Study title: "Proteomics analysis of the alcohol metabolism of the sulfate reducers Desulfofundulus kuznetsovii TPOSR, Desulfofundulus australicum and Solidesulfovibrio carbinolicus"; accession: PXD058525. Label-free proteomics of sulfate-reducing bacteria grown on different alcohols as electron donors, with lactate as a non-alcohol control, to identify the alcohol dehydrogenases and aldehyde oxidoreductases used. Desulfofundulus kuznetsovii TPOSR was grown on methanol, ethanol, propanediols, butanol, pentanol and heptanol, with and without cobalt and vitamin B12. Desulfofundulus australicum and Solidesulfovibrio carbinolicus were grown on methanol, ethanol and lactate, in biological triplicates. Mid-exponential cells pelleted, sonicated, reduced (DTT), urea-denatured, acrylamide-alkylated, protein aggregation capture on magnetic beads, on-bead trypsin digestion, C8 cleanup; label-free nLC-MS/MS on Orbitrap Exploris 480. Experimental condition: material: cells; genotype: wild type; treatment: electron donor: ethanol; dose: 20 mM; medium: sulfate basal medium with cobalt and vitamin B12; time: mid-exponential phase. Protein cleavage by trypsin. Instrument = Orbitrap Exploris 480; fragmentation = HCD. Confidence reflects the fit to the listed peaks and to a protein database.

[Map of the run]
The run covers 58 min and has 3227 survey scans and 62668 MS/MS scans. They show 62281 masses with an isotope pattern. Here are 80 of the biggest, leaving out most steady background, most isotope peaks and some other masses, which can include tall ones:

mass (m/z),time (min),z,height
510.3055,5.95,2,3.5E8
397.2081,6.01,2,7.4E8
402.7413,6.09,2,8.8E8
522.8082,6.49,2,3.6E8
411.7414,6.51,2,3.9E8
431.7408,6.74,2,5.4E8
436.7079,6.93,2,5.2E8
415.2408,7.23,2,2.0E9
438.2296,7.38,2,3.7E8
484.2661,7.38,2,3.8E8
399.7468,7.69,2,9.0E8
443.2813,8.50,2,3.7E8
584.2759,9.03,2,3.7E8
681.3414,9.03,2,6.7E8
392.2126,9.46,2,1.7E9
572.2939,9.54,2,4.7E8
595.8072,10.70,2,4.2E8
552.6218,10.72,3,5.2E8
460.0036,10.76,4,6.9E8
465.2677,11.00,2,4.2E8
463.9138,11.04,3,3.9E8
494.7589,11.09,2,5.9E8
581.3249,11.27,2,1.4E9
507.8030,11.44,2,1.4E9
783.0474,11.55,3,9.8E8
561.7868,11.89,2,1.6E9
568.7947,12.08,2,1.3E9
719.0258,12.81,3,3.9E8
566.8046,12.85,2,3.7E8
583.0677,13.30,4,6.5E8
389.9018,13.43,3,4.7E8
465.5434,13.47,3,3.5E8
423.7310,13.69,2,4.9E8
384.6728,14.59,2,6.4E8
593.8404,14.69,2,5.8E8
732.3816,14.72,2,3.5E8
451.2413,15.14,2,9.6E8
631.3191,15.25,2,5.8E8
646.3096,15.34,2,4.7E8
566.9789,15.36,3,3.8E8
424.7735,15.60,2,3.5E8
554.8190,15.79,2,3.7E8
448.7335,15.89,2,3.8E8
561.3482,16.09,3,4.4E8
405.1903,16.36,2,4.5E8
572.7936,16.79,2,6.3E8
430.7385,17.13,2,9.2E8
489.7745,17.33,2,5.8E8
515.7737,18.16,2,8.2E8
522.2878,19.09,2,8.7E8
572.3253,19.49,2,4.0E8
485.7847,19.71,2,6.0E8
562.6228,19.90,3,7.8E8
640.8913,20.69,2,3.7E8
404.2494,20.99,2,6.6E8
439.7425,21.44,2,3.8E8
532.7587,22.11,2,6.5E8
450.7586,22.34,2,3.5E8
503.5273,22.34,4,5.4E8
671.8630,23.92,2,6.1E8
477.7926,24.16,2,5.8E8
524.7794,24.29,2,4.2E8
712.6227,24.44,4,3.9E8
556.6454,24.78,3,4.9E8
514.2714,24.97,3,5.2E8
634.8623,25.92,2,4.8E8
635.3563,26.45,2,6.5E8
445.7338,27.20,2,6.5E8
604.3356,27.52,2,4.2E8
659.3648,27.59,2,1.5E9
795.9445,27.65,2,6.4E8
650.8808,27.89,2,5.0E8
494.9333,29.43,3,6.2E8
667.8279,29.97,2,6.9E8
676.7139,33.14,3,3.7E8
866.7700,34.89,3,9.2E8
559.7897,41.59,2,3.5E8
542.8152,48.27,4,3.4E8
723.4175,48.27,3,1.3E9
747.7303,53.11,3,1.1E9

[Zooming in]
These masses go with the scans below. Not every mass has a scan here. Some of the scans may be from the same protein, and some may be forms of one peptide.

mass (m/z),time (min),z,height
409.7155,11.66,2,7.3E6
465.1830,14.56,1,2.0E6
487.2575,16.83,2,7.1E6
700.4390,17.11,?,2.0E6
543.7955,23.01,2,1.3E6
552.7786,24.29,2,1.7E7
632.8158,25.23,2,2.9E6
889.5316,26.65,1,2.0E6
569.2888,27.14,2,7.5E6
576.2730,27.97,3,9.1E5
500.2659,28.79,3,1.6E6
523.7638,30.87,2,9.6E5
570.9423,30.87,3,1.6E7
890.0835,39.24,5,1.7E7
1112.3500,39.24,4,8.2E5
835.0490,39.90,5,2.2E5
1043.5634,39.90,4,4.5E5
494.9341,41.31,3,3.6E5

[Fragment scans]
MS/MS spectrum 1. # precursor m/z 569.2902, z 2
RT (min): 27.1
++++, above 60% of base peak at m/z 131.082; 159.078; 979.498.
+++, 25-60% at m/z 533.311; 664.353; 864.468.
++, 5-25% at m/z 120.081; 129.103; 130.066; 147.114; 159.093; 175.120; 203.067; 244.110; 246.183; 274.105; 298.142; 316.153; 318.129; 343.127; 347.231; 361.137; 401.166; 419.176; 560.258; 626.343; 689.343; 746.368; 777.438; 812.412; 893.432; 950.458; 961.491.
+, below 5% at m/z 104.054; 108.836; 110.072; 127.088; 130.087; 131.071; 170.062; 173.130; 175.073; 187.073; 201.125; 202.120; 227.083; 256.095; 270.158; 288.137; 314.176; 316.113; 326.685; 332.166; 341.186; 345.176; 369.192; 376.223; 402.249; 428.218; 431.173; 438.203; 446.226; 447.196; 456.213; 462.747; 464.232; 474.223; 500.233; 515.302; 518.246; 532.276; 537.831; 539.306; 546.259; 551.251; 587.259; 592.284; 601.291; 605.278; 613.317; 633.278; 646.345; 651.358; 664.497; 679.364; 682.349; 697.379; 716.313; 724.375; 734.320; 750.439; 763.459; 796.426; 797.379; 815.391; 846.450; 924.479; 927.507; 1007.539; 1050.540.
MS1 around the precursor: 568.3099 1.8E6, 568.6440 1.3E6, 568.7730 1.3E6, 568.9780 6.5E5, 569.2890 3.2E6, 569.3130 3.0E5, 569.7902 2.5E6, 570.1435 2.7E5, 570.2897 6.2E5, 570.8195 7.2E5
Fragment ions: {"y1 +K": 147.11, "y2 +V": 246.18, "y3 +T": 347.23, "y4 +W": 533.31, "y5 +M": 664.35, "y6 +I": 777.44, "y7 +S": 864.47, "y8 +D": 979.50, "y9 +A": 1050.54, "b2 +SA": 159.08, "b3 +D": 274.11, "b4 +S": 361.14, "b5 +I": 474.22, "y1-H2O": 129.10, "y1-NH3": 130.09, "y4-H2O": 515.30, "y5-H2O": 646.35, "y8-H2O": 961.49, "b3-H2O": 256.10, "b4-H2O": 343.13, "b5-H2O": 456.21, "b6-H2O": 587.26, "a2": 131.08, "a5": 446.23, "internal SI-CO": 173.13, "internal DS-CO": 175.07, "internal AD": 187.07, "internal SI": 201.13, "internal DS": 203.07, "internal WT": 288.14, "internal DSI-H2O": 298.14, "internal DSI": 316.15, "internal MW": 318.13, "internal SIM": 332.17, "internal MWT-H2O": 401.17, "internal MWT": 419.18, "internal DSIM": 447.20, "internal SIMW": 518.25, "imm. M": 104.05, "imm. W": 159.09}
Best candidate: SADSIMWTVK
Certainty: 99%
Protein: Adenylyl-sulfate reductase subunit beta (aprB, A0A4P6HNY9, Solidesulfovibrio carbinolicus)
Likely interfering peptide: IFRDFVIDASHNLR [z=3] - y1 175.12, y3 402.25, y4 539.31, y5 626.34, b5 679.36, y6 697.38, y7 812.41

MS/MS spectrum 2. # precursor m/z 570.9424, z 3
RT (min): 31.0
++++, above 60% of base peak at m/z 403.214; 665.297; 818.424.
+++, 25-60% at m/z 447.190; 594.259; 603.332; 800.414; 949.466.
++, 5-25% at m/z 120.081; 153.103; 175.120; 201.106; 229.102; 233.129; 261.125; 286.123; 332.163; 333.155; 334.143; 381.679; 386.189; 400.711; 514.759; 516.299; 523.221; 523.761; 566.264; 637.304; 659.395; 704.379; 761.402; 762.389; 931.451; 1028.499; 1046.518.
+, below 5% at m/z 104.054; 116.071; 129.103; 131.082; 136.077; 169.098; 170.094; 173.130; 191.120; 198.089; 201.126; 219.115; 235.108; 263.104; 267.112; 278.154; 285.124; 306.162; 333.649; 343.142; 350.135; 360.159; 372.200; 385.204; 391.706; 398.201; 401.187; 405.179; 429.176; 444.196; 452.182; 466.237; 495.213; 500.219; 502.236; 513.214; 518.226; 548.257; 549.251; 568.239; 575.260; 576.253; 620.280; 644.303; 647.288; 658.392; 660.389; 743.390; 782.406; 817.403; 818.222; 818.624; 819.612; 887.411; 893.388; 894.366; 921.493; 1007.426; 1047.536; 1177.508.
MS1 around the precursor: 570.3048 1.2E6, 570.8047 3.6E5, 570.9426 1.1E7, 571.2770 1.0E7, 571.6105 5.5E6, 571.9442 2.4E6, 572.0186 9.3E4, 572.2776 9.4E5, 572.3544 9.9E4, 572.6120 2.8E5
Fragment ions: {"y1 +R": 175.12, "y2 +M": 306.16, "y3 +P": 403.21, "y4 +I": 516.30, "y5 +S": 603.33, "y6 +T": 704.38, "y7 +G": 761.40, "y8 +G": 818.42, "y9 +M": 949.47, "y10 +P": 1046.52, "y10²⁺": 523.76, "b2 +PY": 261.13, "b3 +A": 332.16, "b4 +D": 447.19, "b5 +F": 594.26, "b6 +A": 665.30, "b8 +PM": 893.39, "b10 +GG": 1007.43, "y3-H2O": 385.20, "y3-NH3": 386.19, "y7-H2O": 743.39, "y7-H2O²⁺": 372.20, "y8-H2O": 800.41, "y8-H2O²⁺": 400.71, "y9-H2O": 931.45, "y10-H2O": 1028.50, "y10-H2O²⁺": 514.76, "b4-H2O": 429.18, "b5-H2O": 576.25, "b6-H2O": 647.29, "b12-H2O": 1177.51, "a2": 233.13, "a5": 566.26, "a6": 637.30, "internal AP": 169.10, "internal SI-CO": 173.13, "internal FA-CO": 191.12, "internal PM-CO": 201.11, "internal SI": 201.13, "internal FA": 219.12, "internal PM": 229.10, "internal YA": 235.11, "internal DF": 263.10, "internal PMG": 286.12, "internal ADF": 334.14, "internal YAD": 350.14, "internal ADFA": 405.18, "internal PMGGT": 444.20, "imm. M": 104.05, "imm. F": 120.08, "imm. Y": 136.08}
Best candidate: PYADFAPMGGTSIPMR
Certainty: 99%
Protein: Adenylyl-sulfate reductase subunit beta (aprB, A0A4P6HNY9, Solidesulfovibrio carbinolicus)

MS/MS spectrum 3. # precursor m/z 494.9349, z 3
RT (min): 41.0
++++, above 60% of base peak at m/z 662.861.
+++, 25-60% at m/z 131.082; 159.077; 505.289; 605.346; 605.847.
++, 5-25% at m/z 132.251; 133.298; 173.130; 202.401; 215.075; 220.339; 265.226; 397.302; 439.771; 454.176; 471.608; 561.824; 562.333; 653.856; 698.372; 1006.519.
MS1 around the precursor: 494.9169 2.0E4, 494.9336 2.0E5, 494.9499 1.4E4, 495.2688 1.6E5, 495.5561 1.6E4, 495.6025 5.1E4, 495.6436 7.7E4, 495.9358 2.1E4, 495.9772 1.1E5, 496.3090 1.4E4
Fragment ions: {"y6²⁺": 439.77, "y7²⁺ +M": 505.29, "y8²⁺ +I": 561.82, "y9²⁺ +S": 605.35, "y10²⁺ +D": 662.86, "y11²⁺ +A": 698.37, "b2 +SA": 159.08, "y10-H2O²⁺": 653.86, "a2": 131.08, "y9²⁺ isotope": 605.85}
Best candidate: SADSIMWTVK[Trimethyl]FR
Certainty: 80%
Protein: Adenylyl-sulfate reductase subunit beta (aprB, A0A4P6HNY9, Solidesulfovibrio carbinolicus), if the peptide is right

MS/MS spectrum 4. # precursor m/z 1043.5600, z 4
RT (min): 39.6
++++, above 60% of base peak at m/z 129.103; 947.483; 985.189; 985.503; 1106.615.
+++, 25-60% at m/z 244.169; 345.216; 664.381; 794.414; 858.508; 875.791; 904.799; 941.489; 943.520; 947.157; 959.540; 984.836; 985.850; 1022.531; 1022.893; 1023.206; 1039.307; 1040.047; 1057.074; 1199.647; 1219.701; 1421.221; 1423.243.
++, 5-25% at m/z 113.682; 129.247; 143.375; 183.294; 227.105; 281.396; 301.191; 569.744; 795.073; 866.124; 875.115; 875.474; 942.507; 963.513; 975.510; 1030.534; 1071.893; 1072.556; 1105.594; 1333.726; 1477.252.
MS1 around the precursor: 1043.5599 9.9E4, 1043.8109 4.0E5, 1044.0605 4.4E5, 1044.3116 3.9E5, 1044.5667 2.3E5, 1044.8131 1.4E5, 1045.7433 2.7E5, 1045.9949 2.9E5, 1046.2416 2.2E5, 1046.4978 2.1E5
Fragment ions: {"y2 +PK": 244.17, "y3 +T": 345.22, "y8": 858.51, "y9 +T": 959.54, "y10 +F": 1106.62, "y11 +L": 1219.70, "y19²⁺": 1030.53, "b8": 942.51, "b11 +GSI": 1199.65, "b12²⁺ +K": 664.38, "b17²⁺": 943.52, "b22³⁺": 794.41, "b24³⁺ +LE": 875.12, "b26³⁺ +SE": 947.16, "b27³⁺ +L": 984.84, "b28³⁺ +L": 1022.53, "y1-H2O": 129.10, "precursor-NH3⁴⁺": 1039.31, "b26³⁺ isotope": 947.48}
Best candidate: FPIRTTPEGSIKPFEGKPEPGDLESELLFTETALVTPK
Certainty: 90%
Protein: Adenylyl-sulfate reductase subunit beta (aprB, A0A4P6HNY9, Solidesulfovibrio carbinolicus)

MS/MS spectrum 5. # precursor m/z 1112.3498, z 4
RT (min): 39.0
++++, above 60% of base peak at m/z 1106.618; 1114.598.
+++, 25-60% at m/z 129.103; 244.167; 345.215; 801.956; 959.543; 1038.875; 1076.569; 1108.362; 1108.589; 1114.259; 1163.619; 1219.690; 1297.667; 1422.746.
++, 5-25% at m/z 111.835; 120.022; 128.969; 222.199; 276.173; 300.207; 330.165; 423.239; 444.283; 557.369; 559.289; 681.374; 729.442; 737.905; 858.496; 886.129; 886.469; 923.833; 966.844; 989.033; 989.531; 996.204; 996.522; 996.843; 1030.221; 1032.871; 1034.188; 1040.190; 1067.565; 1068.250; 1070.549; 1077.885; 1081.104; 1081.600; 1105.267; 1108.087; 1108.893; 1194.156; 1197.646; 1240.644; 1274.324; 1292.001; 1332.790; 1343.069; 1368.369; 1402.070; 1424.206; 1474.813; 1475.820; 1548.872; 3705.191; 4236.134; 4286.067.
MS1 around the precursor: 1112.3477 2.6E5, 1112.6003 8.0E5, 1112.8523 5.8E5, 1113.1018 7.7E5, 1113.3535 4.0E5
Relative to scan 4, this peptide measures about 275.16 Da heavier. Recurring here: that scan's y2, y3, y8, y9, y10 and y11. Moved by the same mass, divided by the ion's charge: that scan's b11 to 1474.81 (b13 here), b12²⁺ to 801.96 (b14²⁺ here), b17²⁺ to 1081.10 (b19²⁺ here), b22³⁺ to 886.13 (b24³⁺ here), b24³⁺ to 966.84 (b26³⁺ here).
Fragment ions: {"y2 +PK": 244.17, "y3 +T": 345.22, "y4 +V": 444.28, "y5 +L": 557.37, "y7 +TA": 729.44, "y8 +E": 858.50, "y9 +T": 959.54, "y10 +F": 1106.62, "y11 +L": 1219.69, "y12 +L": 1332.79, "y14 +SE": 1548.87, "y26²⁺": 1422.75, "b2 +FK": 276.17, "b3 +F": 423.24, "b12²⁺": 681.37, "b13 +I": 1474.81, "b13²⁺": 737.91, "b14²⁺ +K": 801.96, "b19²⁺": 1081.10, "b21²⁺ +PE": 1194.16, "b24³⁺ +PGD": 886.13, "b25³⁺ +L": 923.83, "b26³⁺ +E": 966.84, "b28³⁺ +SE": 1038.88, "b29³⁺ +L": 1076.57, "b30³⁺ +L": 1114.26, "y1-H2O": 129.10, "precursor-NH3⁴⁺": 1108.09, "internal LES": 330.17, "internal PFEGK": 559.29, "b24³⁺ isotope": 886.47, "b19²⁺ isotope": 1081.60, "b30³⁺ isotope": 1114.60, "b13 isotope": 1475.82}
Best candidate: FKFPIRTTPEGSIKPFEGKPEPGDLESELLFTETALVTPK
Certainty: 99%
Protein: Adenylyl-sulfate reductase subunit beta (aprB, A0A4P6HNY9, Solidesulfovibrio carbinolicus)

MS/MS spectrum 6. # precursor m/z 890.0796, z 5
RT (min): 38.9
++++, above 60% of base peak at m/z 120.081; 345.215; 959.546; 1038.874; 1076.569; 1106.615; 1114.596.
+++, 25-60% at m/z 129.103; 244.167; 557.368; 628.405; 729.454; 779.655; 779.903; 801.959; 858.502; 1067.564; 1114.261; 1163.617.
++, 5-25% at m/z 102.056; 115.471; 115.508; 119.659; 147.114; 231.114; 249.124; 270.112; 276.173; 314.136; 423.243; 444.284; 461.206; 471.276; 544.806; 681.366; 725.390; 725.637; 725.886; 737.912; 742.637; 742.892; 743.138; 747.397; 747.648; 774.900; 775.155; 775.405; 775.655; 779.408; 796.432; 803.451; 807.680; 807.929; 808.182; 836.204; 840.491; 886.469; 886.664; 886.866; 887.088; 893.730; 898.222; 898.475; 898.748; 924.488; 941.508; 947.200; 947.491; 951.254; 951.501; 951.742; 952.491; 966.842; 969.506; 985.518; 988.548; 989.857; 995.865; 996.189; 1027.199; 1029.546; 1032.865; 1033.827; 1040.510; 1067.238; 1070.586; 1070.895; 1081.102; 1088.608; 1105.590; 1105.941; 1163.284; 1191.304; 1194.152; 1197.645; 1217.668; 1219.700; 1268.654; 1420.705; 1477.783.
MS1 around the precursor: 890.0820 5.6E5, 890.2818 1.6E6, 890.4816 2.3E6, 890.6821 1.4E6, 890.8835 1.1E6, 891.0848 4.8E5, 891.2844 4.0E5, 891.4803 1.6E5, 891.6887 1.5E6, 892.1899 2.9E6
The same neutral mass as scan 5, at another charge and at about the same time. Recurring here: that scan's y3, y4, y5, y7, y8, y9, y10 and y11.
Fragment ions: {"y1 +K": 147.11, "y2 +P": 244.17, "y3 +T": 345.22, "y4 +V": 444.28, "y5 +L": 557.37, "y6 +A": 628.41, "y7 +T": 729.45, "y8 +E": 858.50, "y9 +T": 959.55, "y10 +F": 1106.62, "y11 +L": 1219.70, "b2 +FK": 276.17, "b3 +F": 423.24, "b10": 1217.67, "b12²⁺ +GS": 681.37, "b13²⁺ +I": 737.91, "b14²⁺ +K": 801.96, "b17²⁺ +PFE": 988.55, "b19²⁺ +GK": 1081.10, "b21²⁺ +PE": 1194.15, "b21³⁺": 796.43, "b26³⁺": 966.84, "b27³⁺ +S": 995.87, "b28³⁺ +E": 1038.87, "b29³⁺ +L": 1076.57, "b30³⁺ +L": 1114.26, "b31³⁺ +F": 1163.28, "y1-H2O": 129.10, "y8-H2O": 840.49, "y9-H2O²⁺": 471.28, "y10-H2O": 1088.61, "y10-H2O²⁺": 544.81, "y27-H2O²⁺": 1477.78, "precursor-H2O⁵⁺": 886.47, "precursor-NH3⁵⁺": 886.66, "internal FT-H2O": 231.11, "internal FT": 249.12, "internal PGD": 270.11, "imm. E": 102.06, "imm. F": 120.08, "precursor-NH3⁵⁺ isotope": 886.87, "b30³⁺ isotope": 1114.60, "b31³⁺ isotope": 1163.62}
Best candidate: FKFPIRTTPEGSIKPFEGKPEPGDLESELLFTETALVTPK
Certainty: 99%
Protein: Adenylyl-sulfate reductase subunit beta (aprB, A0A4P6HNY9, Solidesulfovibrio carbinolicus)

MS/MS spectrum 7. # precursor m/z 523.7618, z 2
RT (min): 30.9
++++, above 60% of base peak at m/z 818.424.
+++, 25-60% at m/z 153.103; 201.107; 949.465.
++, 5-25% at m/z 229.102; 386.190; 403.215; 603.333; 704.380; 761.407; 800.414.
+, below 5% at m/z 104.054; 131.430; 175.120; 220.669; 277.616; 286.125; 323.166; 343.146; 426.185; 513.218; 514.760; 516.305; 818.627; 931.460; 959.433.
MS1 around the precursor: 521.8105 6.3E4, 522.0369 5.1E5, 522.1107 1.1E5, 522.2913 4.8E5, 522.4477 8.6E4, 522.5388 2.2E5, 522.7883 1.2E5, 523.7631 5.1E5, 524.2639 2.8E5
Compared with scan 2, the neutral mass is about 664.30 Da lighter. The two peak together, so the shorter may have broken off the longer in the ion source. The peaks in common include scan 2's y1, y3, y4, y5, y6, y7, y8 and y9.
Fragment ions: {"y1 +R": 175.12, "y3 +PM": 403.22, "y4 +I": 516.31, "y5 +S": 603.33, "y6 +T": 704.38, "y7 +G": 761.41, "y8 +G": 818.42, "y9 +M": 949.47, "b2 +PM": 229.10, "b3 +G": 286.13, "b4 +G": 343.15, "y3-NH3": 386.19, "y8-H2O": 800.41, "y9-H2O": 931.46, "b5-H2O": 426.19, "b6-H2O": 513.22, "a2": 201.11, "precursor-H2O²⁺": 514.76, "imm. M": 104.05}
Best candidate: PMGGTSIPMR
Certainty: 99%
Protein: Adenylyl-sulfate reductase subunit beta (aprB, A0A4P6HNY9, Solidesulfovibrio carbinolicus)

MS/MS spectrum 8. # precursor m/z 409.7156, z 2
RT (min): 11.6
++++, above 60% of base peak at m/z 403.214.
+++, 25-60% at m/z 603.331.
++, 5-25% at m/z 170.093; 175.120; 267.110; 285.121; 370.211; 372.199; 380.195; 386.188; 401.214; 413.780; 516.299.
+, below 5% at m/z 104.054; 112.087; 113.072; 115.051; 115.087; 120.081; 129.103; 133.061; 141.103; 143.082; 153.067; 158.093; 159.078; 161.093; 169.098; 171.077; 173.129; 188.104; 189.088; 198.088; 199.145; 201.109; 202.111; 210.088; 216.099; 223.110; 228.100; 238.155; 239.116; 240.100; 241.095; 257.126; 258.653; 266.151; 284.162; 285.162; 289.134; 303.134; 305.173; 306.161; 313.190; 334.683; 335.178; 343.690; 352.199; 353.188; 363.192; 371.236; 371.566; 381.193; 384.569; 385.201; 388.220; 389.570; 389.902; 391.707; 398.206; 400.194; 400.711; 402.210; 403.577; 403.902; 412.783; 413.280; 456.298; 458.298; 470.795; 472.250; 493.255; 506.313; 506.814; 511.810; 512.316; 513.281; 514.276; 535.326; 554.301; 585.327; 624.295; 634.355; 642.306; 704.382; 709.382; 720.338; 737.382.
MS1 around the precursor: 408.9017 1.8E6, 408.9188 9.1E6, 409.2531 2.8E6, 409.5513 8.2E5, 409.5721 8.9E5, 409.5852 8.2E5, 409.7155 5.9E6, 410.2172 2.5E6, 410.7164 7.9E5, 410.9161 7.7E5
Compared with scan 7, the neutral mass is about 228.09 Da lighter. The peaks in common include that scan's y1, y3, y4, y5 and y6. Shifted by that mass: scan 7's b4 to 115.05 (b2 here).
Fragment ions: {"y1 +R": 175.12, "y2 +M": 306.16, "y3 +P": 403.21, "y4 +I": 516.30, "y4²⁺": 258.65, "y5 +S": 603.33, "y6 +T": 704.38, "b2 +GG": 115.05, "b3 +T": 216.10, "b4 +S": 303.13, "y1-NH3": 158.09, "y2-NH3": 289.13, "y3-H2O": 385.20, "y3-NH3": 386.19, "y5-H2O": 585.33, "y6-H2O²⁺": 343.69, "y7-H2O²⁺": 372.20, "b3-H2O": 198.09, "b4-H2O": 285.12, "b5-H2O": 398.21, "a3": 188.10, "precursor-H2O²⁺": 400.71, "internal GT": 159.08, "internal TS-CO": 161.09, "internal TS-H2O": 171.08, "internal TS": 189.09, "imm. M": 104.05, "imm. R-NH3": 112.09}
Best candidate: GGTSIPMR
Certainty: 99%
Protein: Adenylyl-sulfate reductase subunit beta (aprB, A0A4P6HNY9, Solidesulfovibrio carbinolicus)

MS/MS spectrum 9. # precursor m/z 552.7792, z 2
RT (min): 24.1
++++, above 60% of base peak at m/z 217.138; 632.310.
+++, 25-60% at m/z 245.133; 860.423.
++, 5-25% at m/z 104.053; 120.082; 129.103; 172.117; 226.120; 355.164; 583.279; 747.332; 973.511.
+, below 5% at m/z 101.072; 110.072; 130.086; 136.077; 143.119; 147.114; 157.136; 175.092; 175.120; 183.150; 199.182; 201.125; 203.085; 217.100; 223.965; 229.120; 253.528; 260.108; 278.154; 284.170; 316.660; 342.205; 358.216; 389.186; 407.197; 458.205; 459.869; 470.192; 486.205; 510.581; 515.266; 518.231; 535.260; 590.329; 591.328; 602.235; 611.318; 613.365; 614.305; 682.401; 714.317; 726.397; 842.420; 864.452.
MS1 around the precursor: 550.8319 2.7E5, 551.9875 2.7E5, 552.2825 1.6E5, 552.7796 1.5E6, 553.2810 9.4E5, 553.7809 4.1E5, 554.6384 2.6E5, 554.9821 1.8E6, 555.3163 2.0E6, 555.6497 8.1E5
Fragment ions: {"y1 +K": 147.11, "y2 +M": 278.15, "y3 +E": 407.20, "y4 +Q": 535.26, "y5 +P": 632.31, "y5²⁺": 316.66, "y6 +D": 747.33, "y7 +L": 860.42, "y8 +I": 973.51, "b2 +MI": 245.13, "b3 +L": 358.22, "y1-H2O": 129.10, "y1-NH3": 130.09, "y3-H2O": 389.19, "y4-NH3": 518.23, "y5-H2O": 614.31, "y7-H2O": 842.42, "a2": 217.14, "internal LD-CO": 201.13, "internal PQ": 226.12, "internal LD": 229.12, "internal ILD": 342.21, "internal PQE": 355.16, "internal DPQE": 470.19, "internal PQEM": 486.21, "imm. Q": 101.07, "imm. M": 104.05}
Best candidate: MILDPQEMK
Certainty: 99%
Protein: Adenylyl-sulfate reductase subunit beta (aprB, A0A4P6HNY9, Solidesulfovibrio carbinolicus)

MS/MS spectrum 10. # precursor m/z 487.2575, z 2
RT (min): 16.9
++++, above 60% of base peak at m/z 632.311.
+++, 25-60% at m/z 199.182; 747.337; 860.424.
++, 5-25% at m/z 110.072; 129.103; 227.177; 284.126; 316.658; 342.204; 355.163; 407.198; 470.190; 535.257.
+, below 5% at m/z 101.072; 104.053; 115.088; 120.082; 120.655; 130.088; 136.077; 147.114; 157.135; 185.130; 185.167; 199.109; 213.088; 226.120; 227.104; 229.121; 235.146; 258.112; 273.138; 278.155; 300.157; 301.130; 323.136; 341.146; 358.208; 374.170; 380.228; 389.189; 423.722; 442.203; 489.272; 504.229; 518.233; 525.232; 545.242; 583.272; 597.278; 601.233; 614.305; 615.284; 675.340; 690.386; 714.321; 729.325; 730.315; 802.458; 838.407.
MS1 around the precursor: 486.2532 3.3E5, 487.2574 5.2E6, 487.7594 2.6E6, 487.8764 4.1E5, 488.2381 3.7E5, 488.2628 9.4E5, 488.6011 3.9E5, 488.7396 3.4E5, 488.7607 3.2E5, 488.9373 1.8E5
Relative to scan 9, this peptide measures about 131.04 Da lighter. The peaks in common include that scan's y1, y2, y3, y4, y5, y5²⁺, y6 and y7. Moved by the same mass: that scan's b3 to 227.18 (b2 here).
Fragment ions: {"y1 +K": 147.11, "y2 +M": 278.16, "y3 +E": 407.20, "y4 +Q": 535.26, "y5 +P": 632.31, "y5²⁺": 316.66, "y6 +D": 747.34, "y6²⁺": 374.17, "y7 +L": 860.42, "b2 +IL": 227.18, "b3 +D": 342.20, "y1-H2O": 129.10, "y1-NH3": 130.09, "y3-H2O": 389.19, "y4-NH3": 518.23, "y5-H2O": 614.31, "y5-NH3": 615.28, "y6-H2O": 729.33, "y6-NH3": 730.32, "a2": 199.18, "internal DP": 213.09, "internal PQ": 226.12, "internal LD": 229.12, "internal QE": 258.11, "internal DPQ": 341.15, "internal PQE": 355.16, "internal DPQE": 470.19, "imm. Q": 101.07, "imm. M": 104.05}
Best candidate: ILDPQEMK
Certainty: 99%
Protein: Adenylyl-sulfate reductase subunit beta (aprB, A0A4P6HNY9, Solidesulfovibrio carbinolicus)

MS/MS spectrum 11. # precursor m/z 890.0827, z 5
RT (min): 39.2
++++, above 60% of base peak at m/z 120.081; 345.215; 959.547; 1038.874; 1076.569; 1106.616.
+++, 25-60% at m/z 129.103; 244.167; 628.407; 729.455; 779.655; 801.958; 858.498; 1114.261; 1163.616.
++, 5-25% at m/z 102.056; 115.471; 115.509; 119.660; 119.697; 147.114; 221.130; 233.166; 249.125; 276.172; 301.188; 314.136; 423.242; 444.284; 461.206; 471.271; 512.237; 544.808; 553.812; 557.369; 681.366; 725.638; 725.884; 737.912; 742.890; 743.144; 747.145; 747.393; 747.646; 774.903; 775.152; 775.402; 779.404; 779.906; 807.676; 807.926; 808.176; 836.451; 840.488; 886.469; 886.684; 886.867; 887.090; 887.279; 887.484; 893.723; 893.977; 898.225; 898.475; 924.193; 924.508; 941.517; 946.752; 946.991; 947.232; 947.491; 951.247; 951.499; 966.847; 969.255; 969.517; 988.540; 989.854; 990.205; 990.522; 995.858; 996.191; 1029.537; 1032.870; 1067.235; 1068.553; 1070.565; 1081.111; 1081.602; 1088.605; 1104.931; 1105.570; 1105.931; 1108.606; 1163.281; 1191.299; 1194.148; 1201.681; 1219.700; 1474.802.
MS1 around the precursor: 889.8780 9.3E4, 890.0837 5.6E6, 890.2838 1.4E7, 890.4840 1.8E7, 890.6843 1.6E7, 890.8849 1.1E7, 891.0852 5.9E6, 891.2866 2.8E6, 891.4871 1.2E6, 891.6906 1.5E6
Same neutral mass as scan 5, in a different charge state and at about the same time. Shared peaks include that scan's y3, y4, y5, y7, y8, y9, y10 and y11.
Fragment ions: {"y1 +K": 147.11, "y2 +P": 244.17, "y3 +T": 345.22, "y4 +V": 444.28, "y5 +L": 557.37, "y6 +A": 628.41, "y7 +T": 729.46, "y8 +E": 858.50, "y9 +T": 959.55, "y10 +F": 1106.62, "y10²⁺": 553.81, "y11 +L": 1219.70, "b2 +FK": 276.17, "b3 +F": 423.24, "b12²⁺": 681.37, "b13 +I": 1474.80, "b13²⁺": 737.91, "b14²⁺ +K": 801.96, "b17²⁺ +PFE": 988.54, "b21²⁺": 1194.15, "b26³⁺": 966.85, "b27³⁺ +S": 995.86, "b28³⁺ +E": 1038.87, "b29³⁺ +L": 1076.57, "b30³⁺ +L": 1114.26, "b31³⁺ +F": 1163.28, "y1-H2O": 129.10, "y8-H2O": 840.49, "y9-H2O²⁺": 471.27, "y10-H2O": 1088.61, "y10-H2O²⁺": 544.81, "y11-H2O": 1201.68, "y16-NH3²⁺": 887.48, "internal FT-CO": 221.13, "internal FT": 249.13, "internal PGDLE": 512.24, "imm. E": 102.06, "imm. F": 120.08, "b27³⁺ isotope": 996.19, "b31³⁺ isotope": 1163.62}
Best candidate: FKFPIRTTPEGSIKPFEGKPEPGDLESELLFTETALVTPK
Certainty: 99%
Protein: Adenylyl-sulfate reductase subunit beta (aprB, A0A4P6HNY9, Solidesulfovibrio carbinolicus)

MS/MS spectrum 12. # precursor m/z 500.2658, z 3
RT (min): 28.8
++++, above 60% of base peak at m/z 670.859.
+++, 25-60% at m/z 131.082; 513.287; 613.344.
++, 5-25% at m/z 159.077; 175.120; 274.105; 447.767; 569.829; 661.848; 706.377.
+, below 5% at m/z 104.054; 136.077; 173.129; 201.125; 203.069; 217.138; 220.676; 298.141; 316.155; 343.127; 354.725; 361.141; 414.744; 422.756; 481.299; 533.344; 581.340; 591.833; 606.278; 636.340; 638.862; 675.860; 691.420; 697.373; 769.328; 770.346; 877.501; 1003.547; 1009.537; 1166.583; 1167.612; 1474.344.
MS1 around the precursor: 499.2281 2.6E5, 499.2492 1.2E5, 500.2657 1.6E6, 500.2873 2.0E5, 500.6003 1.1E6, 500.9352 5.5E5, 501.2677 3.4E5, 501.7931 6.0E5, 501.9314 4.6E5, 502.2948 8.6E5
Against scan 1, this peptide measures about 361.21 Da heavier. The peaks in common include that scan's b2, b3 and b4.
Fragment ions: {"y1 +R": 175.12, "y6²⁺": 447.77, "y7²⁺ +M": 513.29, "y8²⁺ +I": 569.83, "y9²⁺ +S": 613.34, "y10²⁺ +D": 670.86, "y11²⁺ +A": 706.38, "b2 +SA": 159.08, "b3 +D": 274.11, "b4 +S": 361.14, "y6-NH3": 877.50, "y10-H2O²⁺": 661.85, "y11-H2O²⁺": 697.37, "b4-H2O": 343.13, "a2": 131.08, "internal SI-CO": 173.13, "internal SI": 201.13, "internal DS": 203.07, "internal DSI-H2O": 298.14, "internal DSI": 316.16, "imm. M": 104.05}
Best candidate: SADSIMW[Oxidation]TVK[Trimethyl]FR
Certainty: 90%
Protein: Adenylyl-sulfate reductase subunit beta (aprB, A0A4P6HNY9, Solidesulfovibrio carbinolicus)

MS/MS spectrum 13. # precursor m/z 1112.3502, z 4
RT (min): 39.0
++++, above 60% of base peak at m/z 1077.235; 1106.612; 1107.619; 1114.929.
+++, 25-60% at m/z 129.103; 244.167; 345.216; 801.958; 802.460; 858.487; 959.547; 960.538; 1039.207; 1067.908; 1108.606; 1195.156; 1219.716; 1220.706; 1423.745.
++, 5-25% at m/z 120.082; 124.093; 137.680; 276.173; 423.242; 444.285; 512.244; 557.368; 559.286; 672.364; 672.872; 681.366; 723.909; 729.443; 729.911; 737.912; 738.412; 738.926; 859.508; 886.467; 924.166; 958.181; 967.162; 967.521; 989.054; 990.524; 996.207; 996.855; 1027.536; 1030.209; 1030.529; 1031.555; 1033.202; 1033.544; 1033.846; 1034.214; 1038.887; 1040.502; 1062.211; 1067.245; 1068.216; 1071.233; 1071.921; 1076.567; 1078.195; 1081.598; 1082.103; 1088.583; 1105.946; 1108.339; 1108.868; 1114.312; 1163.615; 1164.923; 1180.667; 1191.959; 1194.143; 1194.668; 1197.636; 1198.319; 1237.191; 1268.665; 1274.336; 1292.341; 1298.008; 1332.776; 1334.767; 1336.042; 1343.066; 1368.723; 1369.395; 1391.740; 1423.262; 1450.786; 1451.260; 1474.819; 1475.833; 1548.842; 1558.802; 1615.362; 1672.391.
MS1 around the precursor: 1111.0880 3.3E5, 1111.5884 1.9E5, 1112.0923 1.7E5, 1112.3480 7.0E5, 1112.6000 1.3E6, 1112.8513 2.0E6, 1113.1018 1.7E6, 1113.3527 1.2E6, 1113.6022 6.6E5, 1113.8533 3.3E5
The same precursor as scan 5 and at about the same time. Recurring here: scan 5's y5, y7, y8, y9, y10, y11, y12 and y14.
Fragment ions: {"y2 +PK": 244.17, "y3 +T": 345.22, "y4 +V": 444.29, "y5 +L": 557.37, "y7 +TA": 729.44, "y8 +E": 858.49, "y9 +T": 959.55, "y10 +F": 1106.61, "y11 +L": 1219.72, "y12 +L": 1332.78, "y14 +SE": 1548.84, "y30²⁺": 1615.36, "y30³⁺": 1077.24, "b2 +FK": 276.17, "b3 +F": 423.24, "b12²⁺": 681.37, "b13 +I": 1474.82, "b13²⁺": 737.91, "b14²⁺ +K": 801.96, "b21²⁺": 1194.14, "b28³⁺": 1038.89, "b29³⁺ +L": 1076.57, "y1-H2O": 129.10, "b12-H2O²⁺": 672.36, "imm. F": 120.08, "b12-H2O²⁺ isotope": 672.87, "b14²⁺ isotope": 802.46, "y10 isotope": 1107.62, "b13 isotope": 1475.83}
Best candidate: FKFPIRTTPEGSIKPFEGKPEPGDLESELLFTETALVTPK
Certainty: 90%
Protein: Adenylyl-sulfate reductase subunit beta (aprB, A0A4P6HNY9, Solidesulfovibrio carbinolicus)

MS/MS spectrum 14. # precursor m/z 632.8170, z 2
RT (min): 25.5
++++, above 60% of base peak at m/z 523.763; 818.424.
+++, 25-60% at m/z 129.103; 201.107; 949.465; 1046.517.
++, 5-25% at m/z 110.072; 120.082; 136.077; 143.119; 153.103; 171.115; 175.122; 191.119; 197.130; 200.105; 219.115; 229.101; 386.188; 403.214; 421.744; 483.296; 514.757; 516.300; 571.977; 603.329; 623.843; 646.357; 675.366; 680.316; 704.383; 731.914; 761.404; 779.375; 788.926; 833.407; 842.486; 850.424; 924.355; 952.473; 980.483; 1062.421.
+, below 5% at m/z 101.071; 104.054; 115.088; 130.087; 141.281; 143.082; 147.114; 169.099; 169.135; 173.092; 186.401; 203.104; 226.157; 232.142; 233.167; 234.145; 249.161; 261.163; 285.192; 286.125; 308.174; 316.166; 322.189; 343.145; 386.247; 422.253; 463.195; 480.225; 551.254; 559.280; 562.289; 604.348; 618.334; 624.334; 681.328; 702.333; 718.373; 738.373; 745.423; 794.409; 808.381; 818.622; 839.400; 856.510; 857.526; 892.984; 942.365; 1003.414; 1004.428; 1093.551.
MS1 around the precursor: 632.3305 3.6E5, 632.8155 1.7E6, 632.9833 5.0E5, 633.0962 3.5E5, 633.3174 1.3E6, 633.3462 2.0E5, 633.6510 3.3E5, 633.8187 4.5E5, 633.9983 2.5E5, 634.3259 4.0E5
Compared with scan 7, the neutral mass is about 218.11 Da heavier. Recurring here: scan 7's y1, y3, y4, y5, y6, y7, y8 and y9.
Fragment ions: {"y1 +R": 175.12, "y3 +PM": 403.21, "y4 +I": 516.30, "y5 +S": 603.33, "y6 +T": 704.38, "y7 +G": 761.40, "y8 +G": 818.42, "y9 +M": 949.47, "y10 +P": 1046.52, "y10²⁺": 523.76, "y11²⁺ +A": 559.28, "b2 +FA": 219.12, "b3 +P": 316.17, "y3-NH3": 386.19, "y10-H2O²⁺": 514.76, "b2-H2O": 201.11, "a2": 191.12, "internal AP": 169.10, "internal PM": 229.10, "internal PMG": 286.13, "internal PMGG": 343.15, "imm. M": 104.05, "imm. F": 120.08}
Best candidate: FAPMGGTSIPMR
Certainty: 99%
Protein: Adenylyl-sulfate reductase subunit beta (aprB, A0A4P6HNY9, Solidesulfovibrio carbinolicus)

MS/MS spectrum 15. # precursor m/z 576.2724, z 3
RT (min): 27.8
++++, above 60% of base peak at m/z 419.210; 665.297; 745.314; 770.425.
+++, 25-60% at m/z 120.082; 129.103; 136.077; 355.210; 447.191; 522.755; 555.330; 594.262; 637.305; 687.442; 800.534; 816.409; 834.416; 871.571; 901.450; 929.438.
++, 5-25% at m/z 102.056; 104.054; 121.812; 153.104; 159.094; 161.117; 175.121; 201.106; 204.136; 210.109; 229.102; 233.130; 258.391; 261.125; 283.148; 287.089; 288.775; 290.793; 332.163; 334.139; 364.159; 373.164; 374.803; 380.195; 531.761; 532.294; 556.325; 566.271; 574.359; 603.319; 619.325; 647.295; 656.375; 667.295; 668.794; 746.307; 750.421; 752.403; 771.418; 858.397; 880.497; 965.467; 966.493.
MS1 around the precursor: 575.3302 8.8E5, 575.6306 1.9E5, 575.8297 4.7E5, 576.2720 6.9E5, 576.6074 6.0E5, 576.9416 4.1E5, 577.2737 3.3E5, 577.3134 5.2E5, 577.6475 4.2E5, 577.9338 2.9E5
Relative to scan 2, the neutral mass is about 15.99 Da heavier. Recurring here: scan 2's b2, b3, b4, b5, b6 and y1. Shifted by that mass: that scan's y3 to 419.21, y4 to 532.29, y5 to 619.33, y8 to 834.42, y9 to 965.47.
Fragment ions: {"y1 +R": 175.12, "y3 +PM[Oxidation]": 419.21, "y3²⁺": 210.11, "y4 +I": 532.29, "y5 +S": 619.33, "y8 +GGT": 834.42, "y9 +M": 965.47, "y10²⁺ +P": 531.76, "b2 +PY": 261.13, "b3 +A": 332.16, "b4 +D": 447.19, "b5 +F": 594.26, "b6 +A": 665.30, "y3-CH4SO": 355.21, "y5-CH4SO": 555.33, "y6-CH4SO": 656.38, "y7-H2O²⁺": 380.20, "y8-CH4SO": 770.43, "y8-H2O": 816.41, "y10-H2O²⁺": 522.76, "a2": 233.13, "a6": 637.31, "internal PM-CO": 201.11, "internal PM": 229.10, "imm. M": 104.05, "imm. F": 120.08, "imm. Y": 136.08}
Best candidate: PYADFAPMGGTSIPM[Oxidation]R
Certainty: 90%
Next best: PYADFAPMGGTSIP[Oxidation]MR (5%)
Localization is not certain.
Protein: Adenylyl-sulfate reductase subunit beta (aprB, A0A4P6HNY9, Solidesulfovibrio carbinolicus)

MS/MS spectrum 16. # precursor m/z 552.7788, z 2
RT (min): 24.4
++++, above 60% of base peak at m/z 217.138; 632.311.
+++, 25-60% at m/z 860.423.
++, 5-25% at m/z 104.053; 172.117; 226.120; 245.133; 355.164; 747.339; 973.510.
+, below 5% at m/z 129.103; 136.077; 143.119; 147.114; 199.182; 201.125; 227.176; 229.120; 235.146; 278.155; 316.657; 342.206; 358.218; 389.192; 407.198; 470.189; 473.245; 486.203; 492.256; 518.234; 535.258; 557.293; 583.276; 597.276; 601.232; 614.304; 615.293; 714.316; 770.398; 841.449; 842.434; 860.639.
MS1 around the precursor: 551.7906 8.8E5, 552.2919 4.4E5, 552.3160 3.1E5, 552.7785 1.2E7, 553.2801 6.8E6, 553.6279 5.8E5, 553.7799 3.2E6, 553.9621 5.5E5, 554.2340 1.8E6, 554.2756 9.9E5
The same precursor as scan 9 and at about the same time. Recurring here: that scan's y2, y3, y4, y5, y5²⁺, y6, y7 and y8.
Fragment ions: {"y1 +K": 147.11, "y2 +M": 278.16, "y3 +E": 407.20, "y4 +Q": 535.26, "y5 +P": 632.31, "y5²⁺": 316.66, "y6 +D": 747.34, "y7 +L": 860.42, "y8 +I": 973.51, "b2 +MI": 245.13, "b3 +L": 358.22, "b4 +D": 473.25, "y1-H2O": 129.10, "y3-H2O": 389.19, "y4-NH3": 518.23, "y5-H2O": 614.30, "a2": 217.14, "internal IL-CO": 199.18, "internal LD-CO": 201.13, "internal PQ": 226.12, "internal IL": 227.18, "internal LD": 229.12, "internal ILD": 342.21, "internal PQE": 355.16, "internal DPQE": 470.19, "internal PQEM": 486.20, "imm. M": 104.05}
Best candidate: MILDPQEMK
Certainty: 99%
Protein: Adenylyl-sulfate reductase subunit beta (aprB, A0A4P6HNY9, Solidesulfovibrio carbinolicus)

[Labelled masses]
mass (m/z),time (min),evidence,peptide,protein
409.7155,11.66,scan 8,GGTSIPMR,aprB
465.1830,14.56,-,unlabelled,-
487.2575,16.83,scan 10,ILDPQEMK,aprB
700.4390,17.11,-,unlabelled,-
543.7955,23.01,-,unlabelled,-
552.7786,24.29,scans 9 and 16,MILDPQEMK,aprB
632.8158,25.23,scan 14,FAPMGGTSIPMR,aprB
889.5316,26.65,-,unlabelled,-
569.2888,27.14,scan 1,SADSIMWTVK,aprB
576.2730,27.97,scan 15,PYADFAPMGGTSIPM[Oxidation]R (site uncertain),aprB
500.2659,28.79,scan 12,SADSIMW[Oxidation]TVK[Trimethyl]FR,aprB
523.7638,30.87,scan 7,PMGGTSIPMR,aprB
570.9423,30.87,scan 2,PYADFAPMGGTSIPMR,aprB
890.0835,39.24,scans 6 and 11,FKFPIRTTPEGSIKPFEGKPEPGDLESELLFTETALVTPK,aprB
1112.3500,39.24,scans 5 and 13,FKFPIRTTPEGSIKPFEGKPEPGDLESELLFTETALVTPK,aprB
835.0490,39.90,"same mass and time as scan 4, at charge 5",FPIRTTPEGSIKPFEGKPEPGDLESELLFTETALVTPK,aprB
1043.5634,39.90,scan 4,FPIRTTPEGSIKPFEGKPEPGDLESELLFTETALVTPK,aprB
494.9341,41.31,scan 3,SADSIMWTVK[Trimethyl]FR (uncertain),"aprB, if the peptide is right"

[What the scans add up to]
- Scans 1, 2, 4, 5, 6, 7, 8, 9, 10, 11, 12, 13, 14, 15 and 16: 10 peptides of Adenylyl-sulfate reductase subunit beta (aprB, A0A4P6HNY9, Solidesulfovibrio carbinolicus). These scans cover residues 30-38, 66-93 and 100-139 of its 163 residues. Scan 3 may belong here too.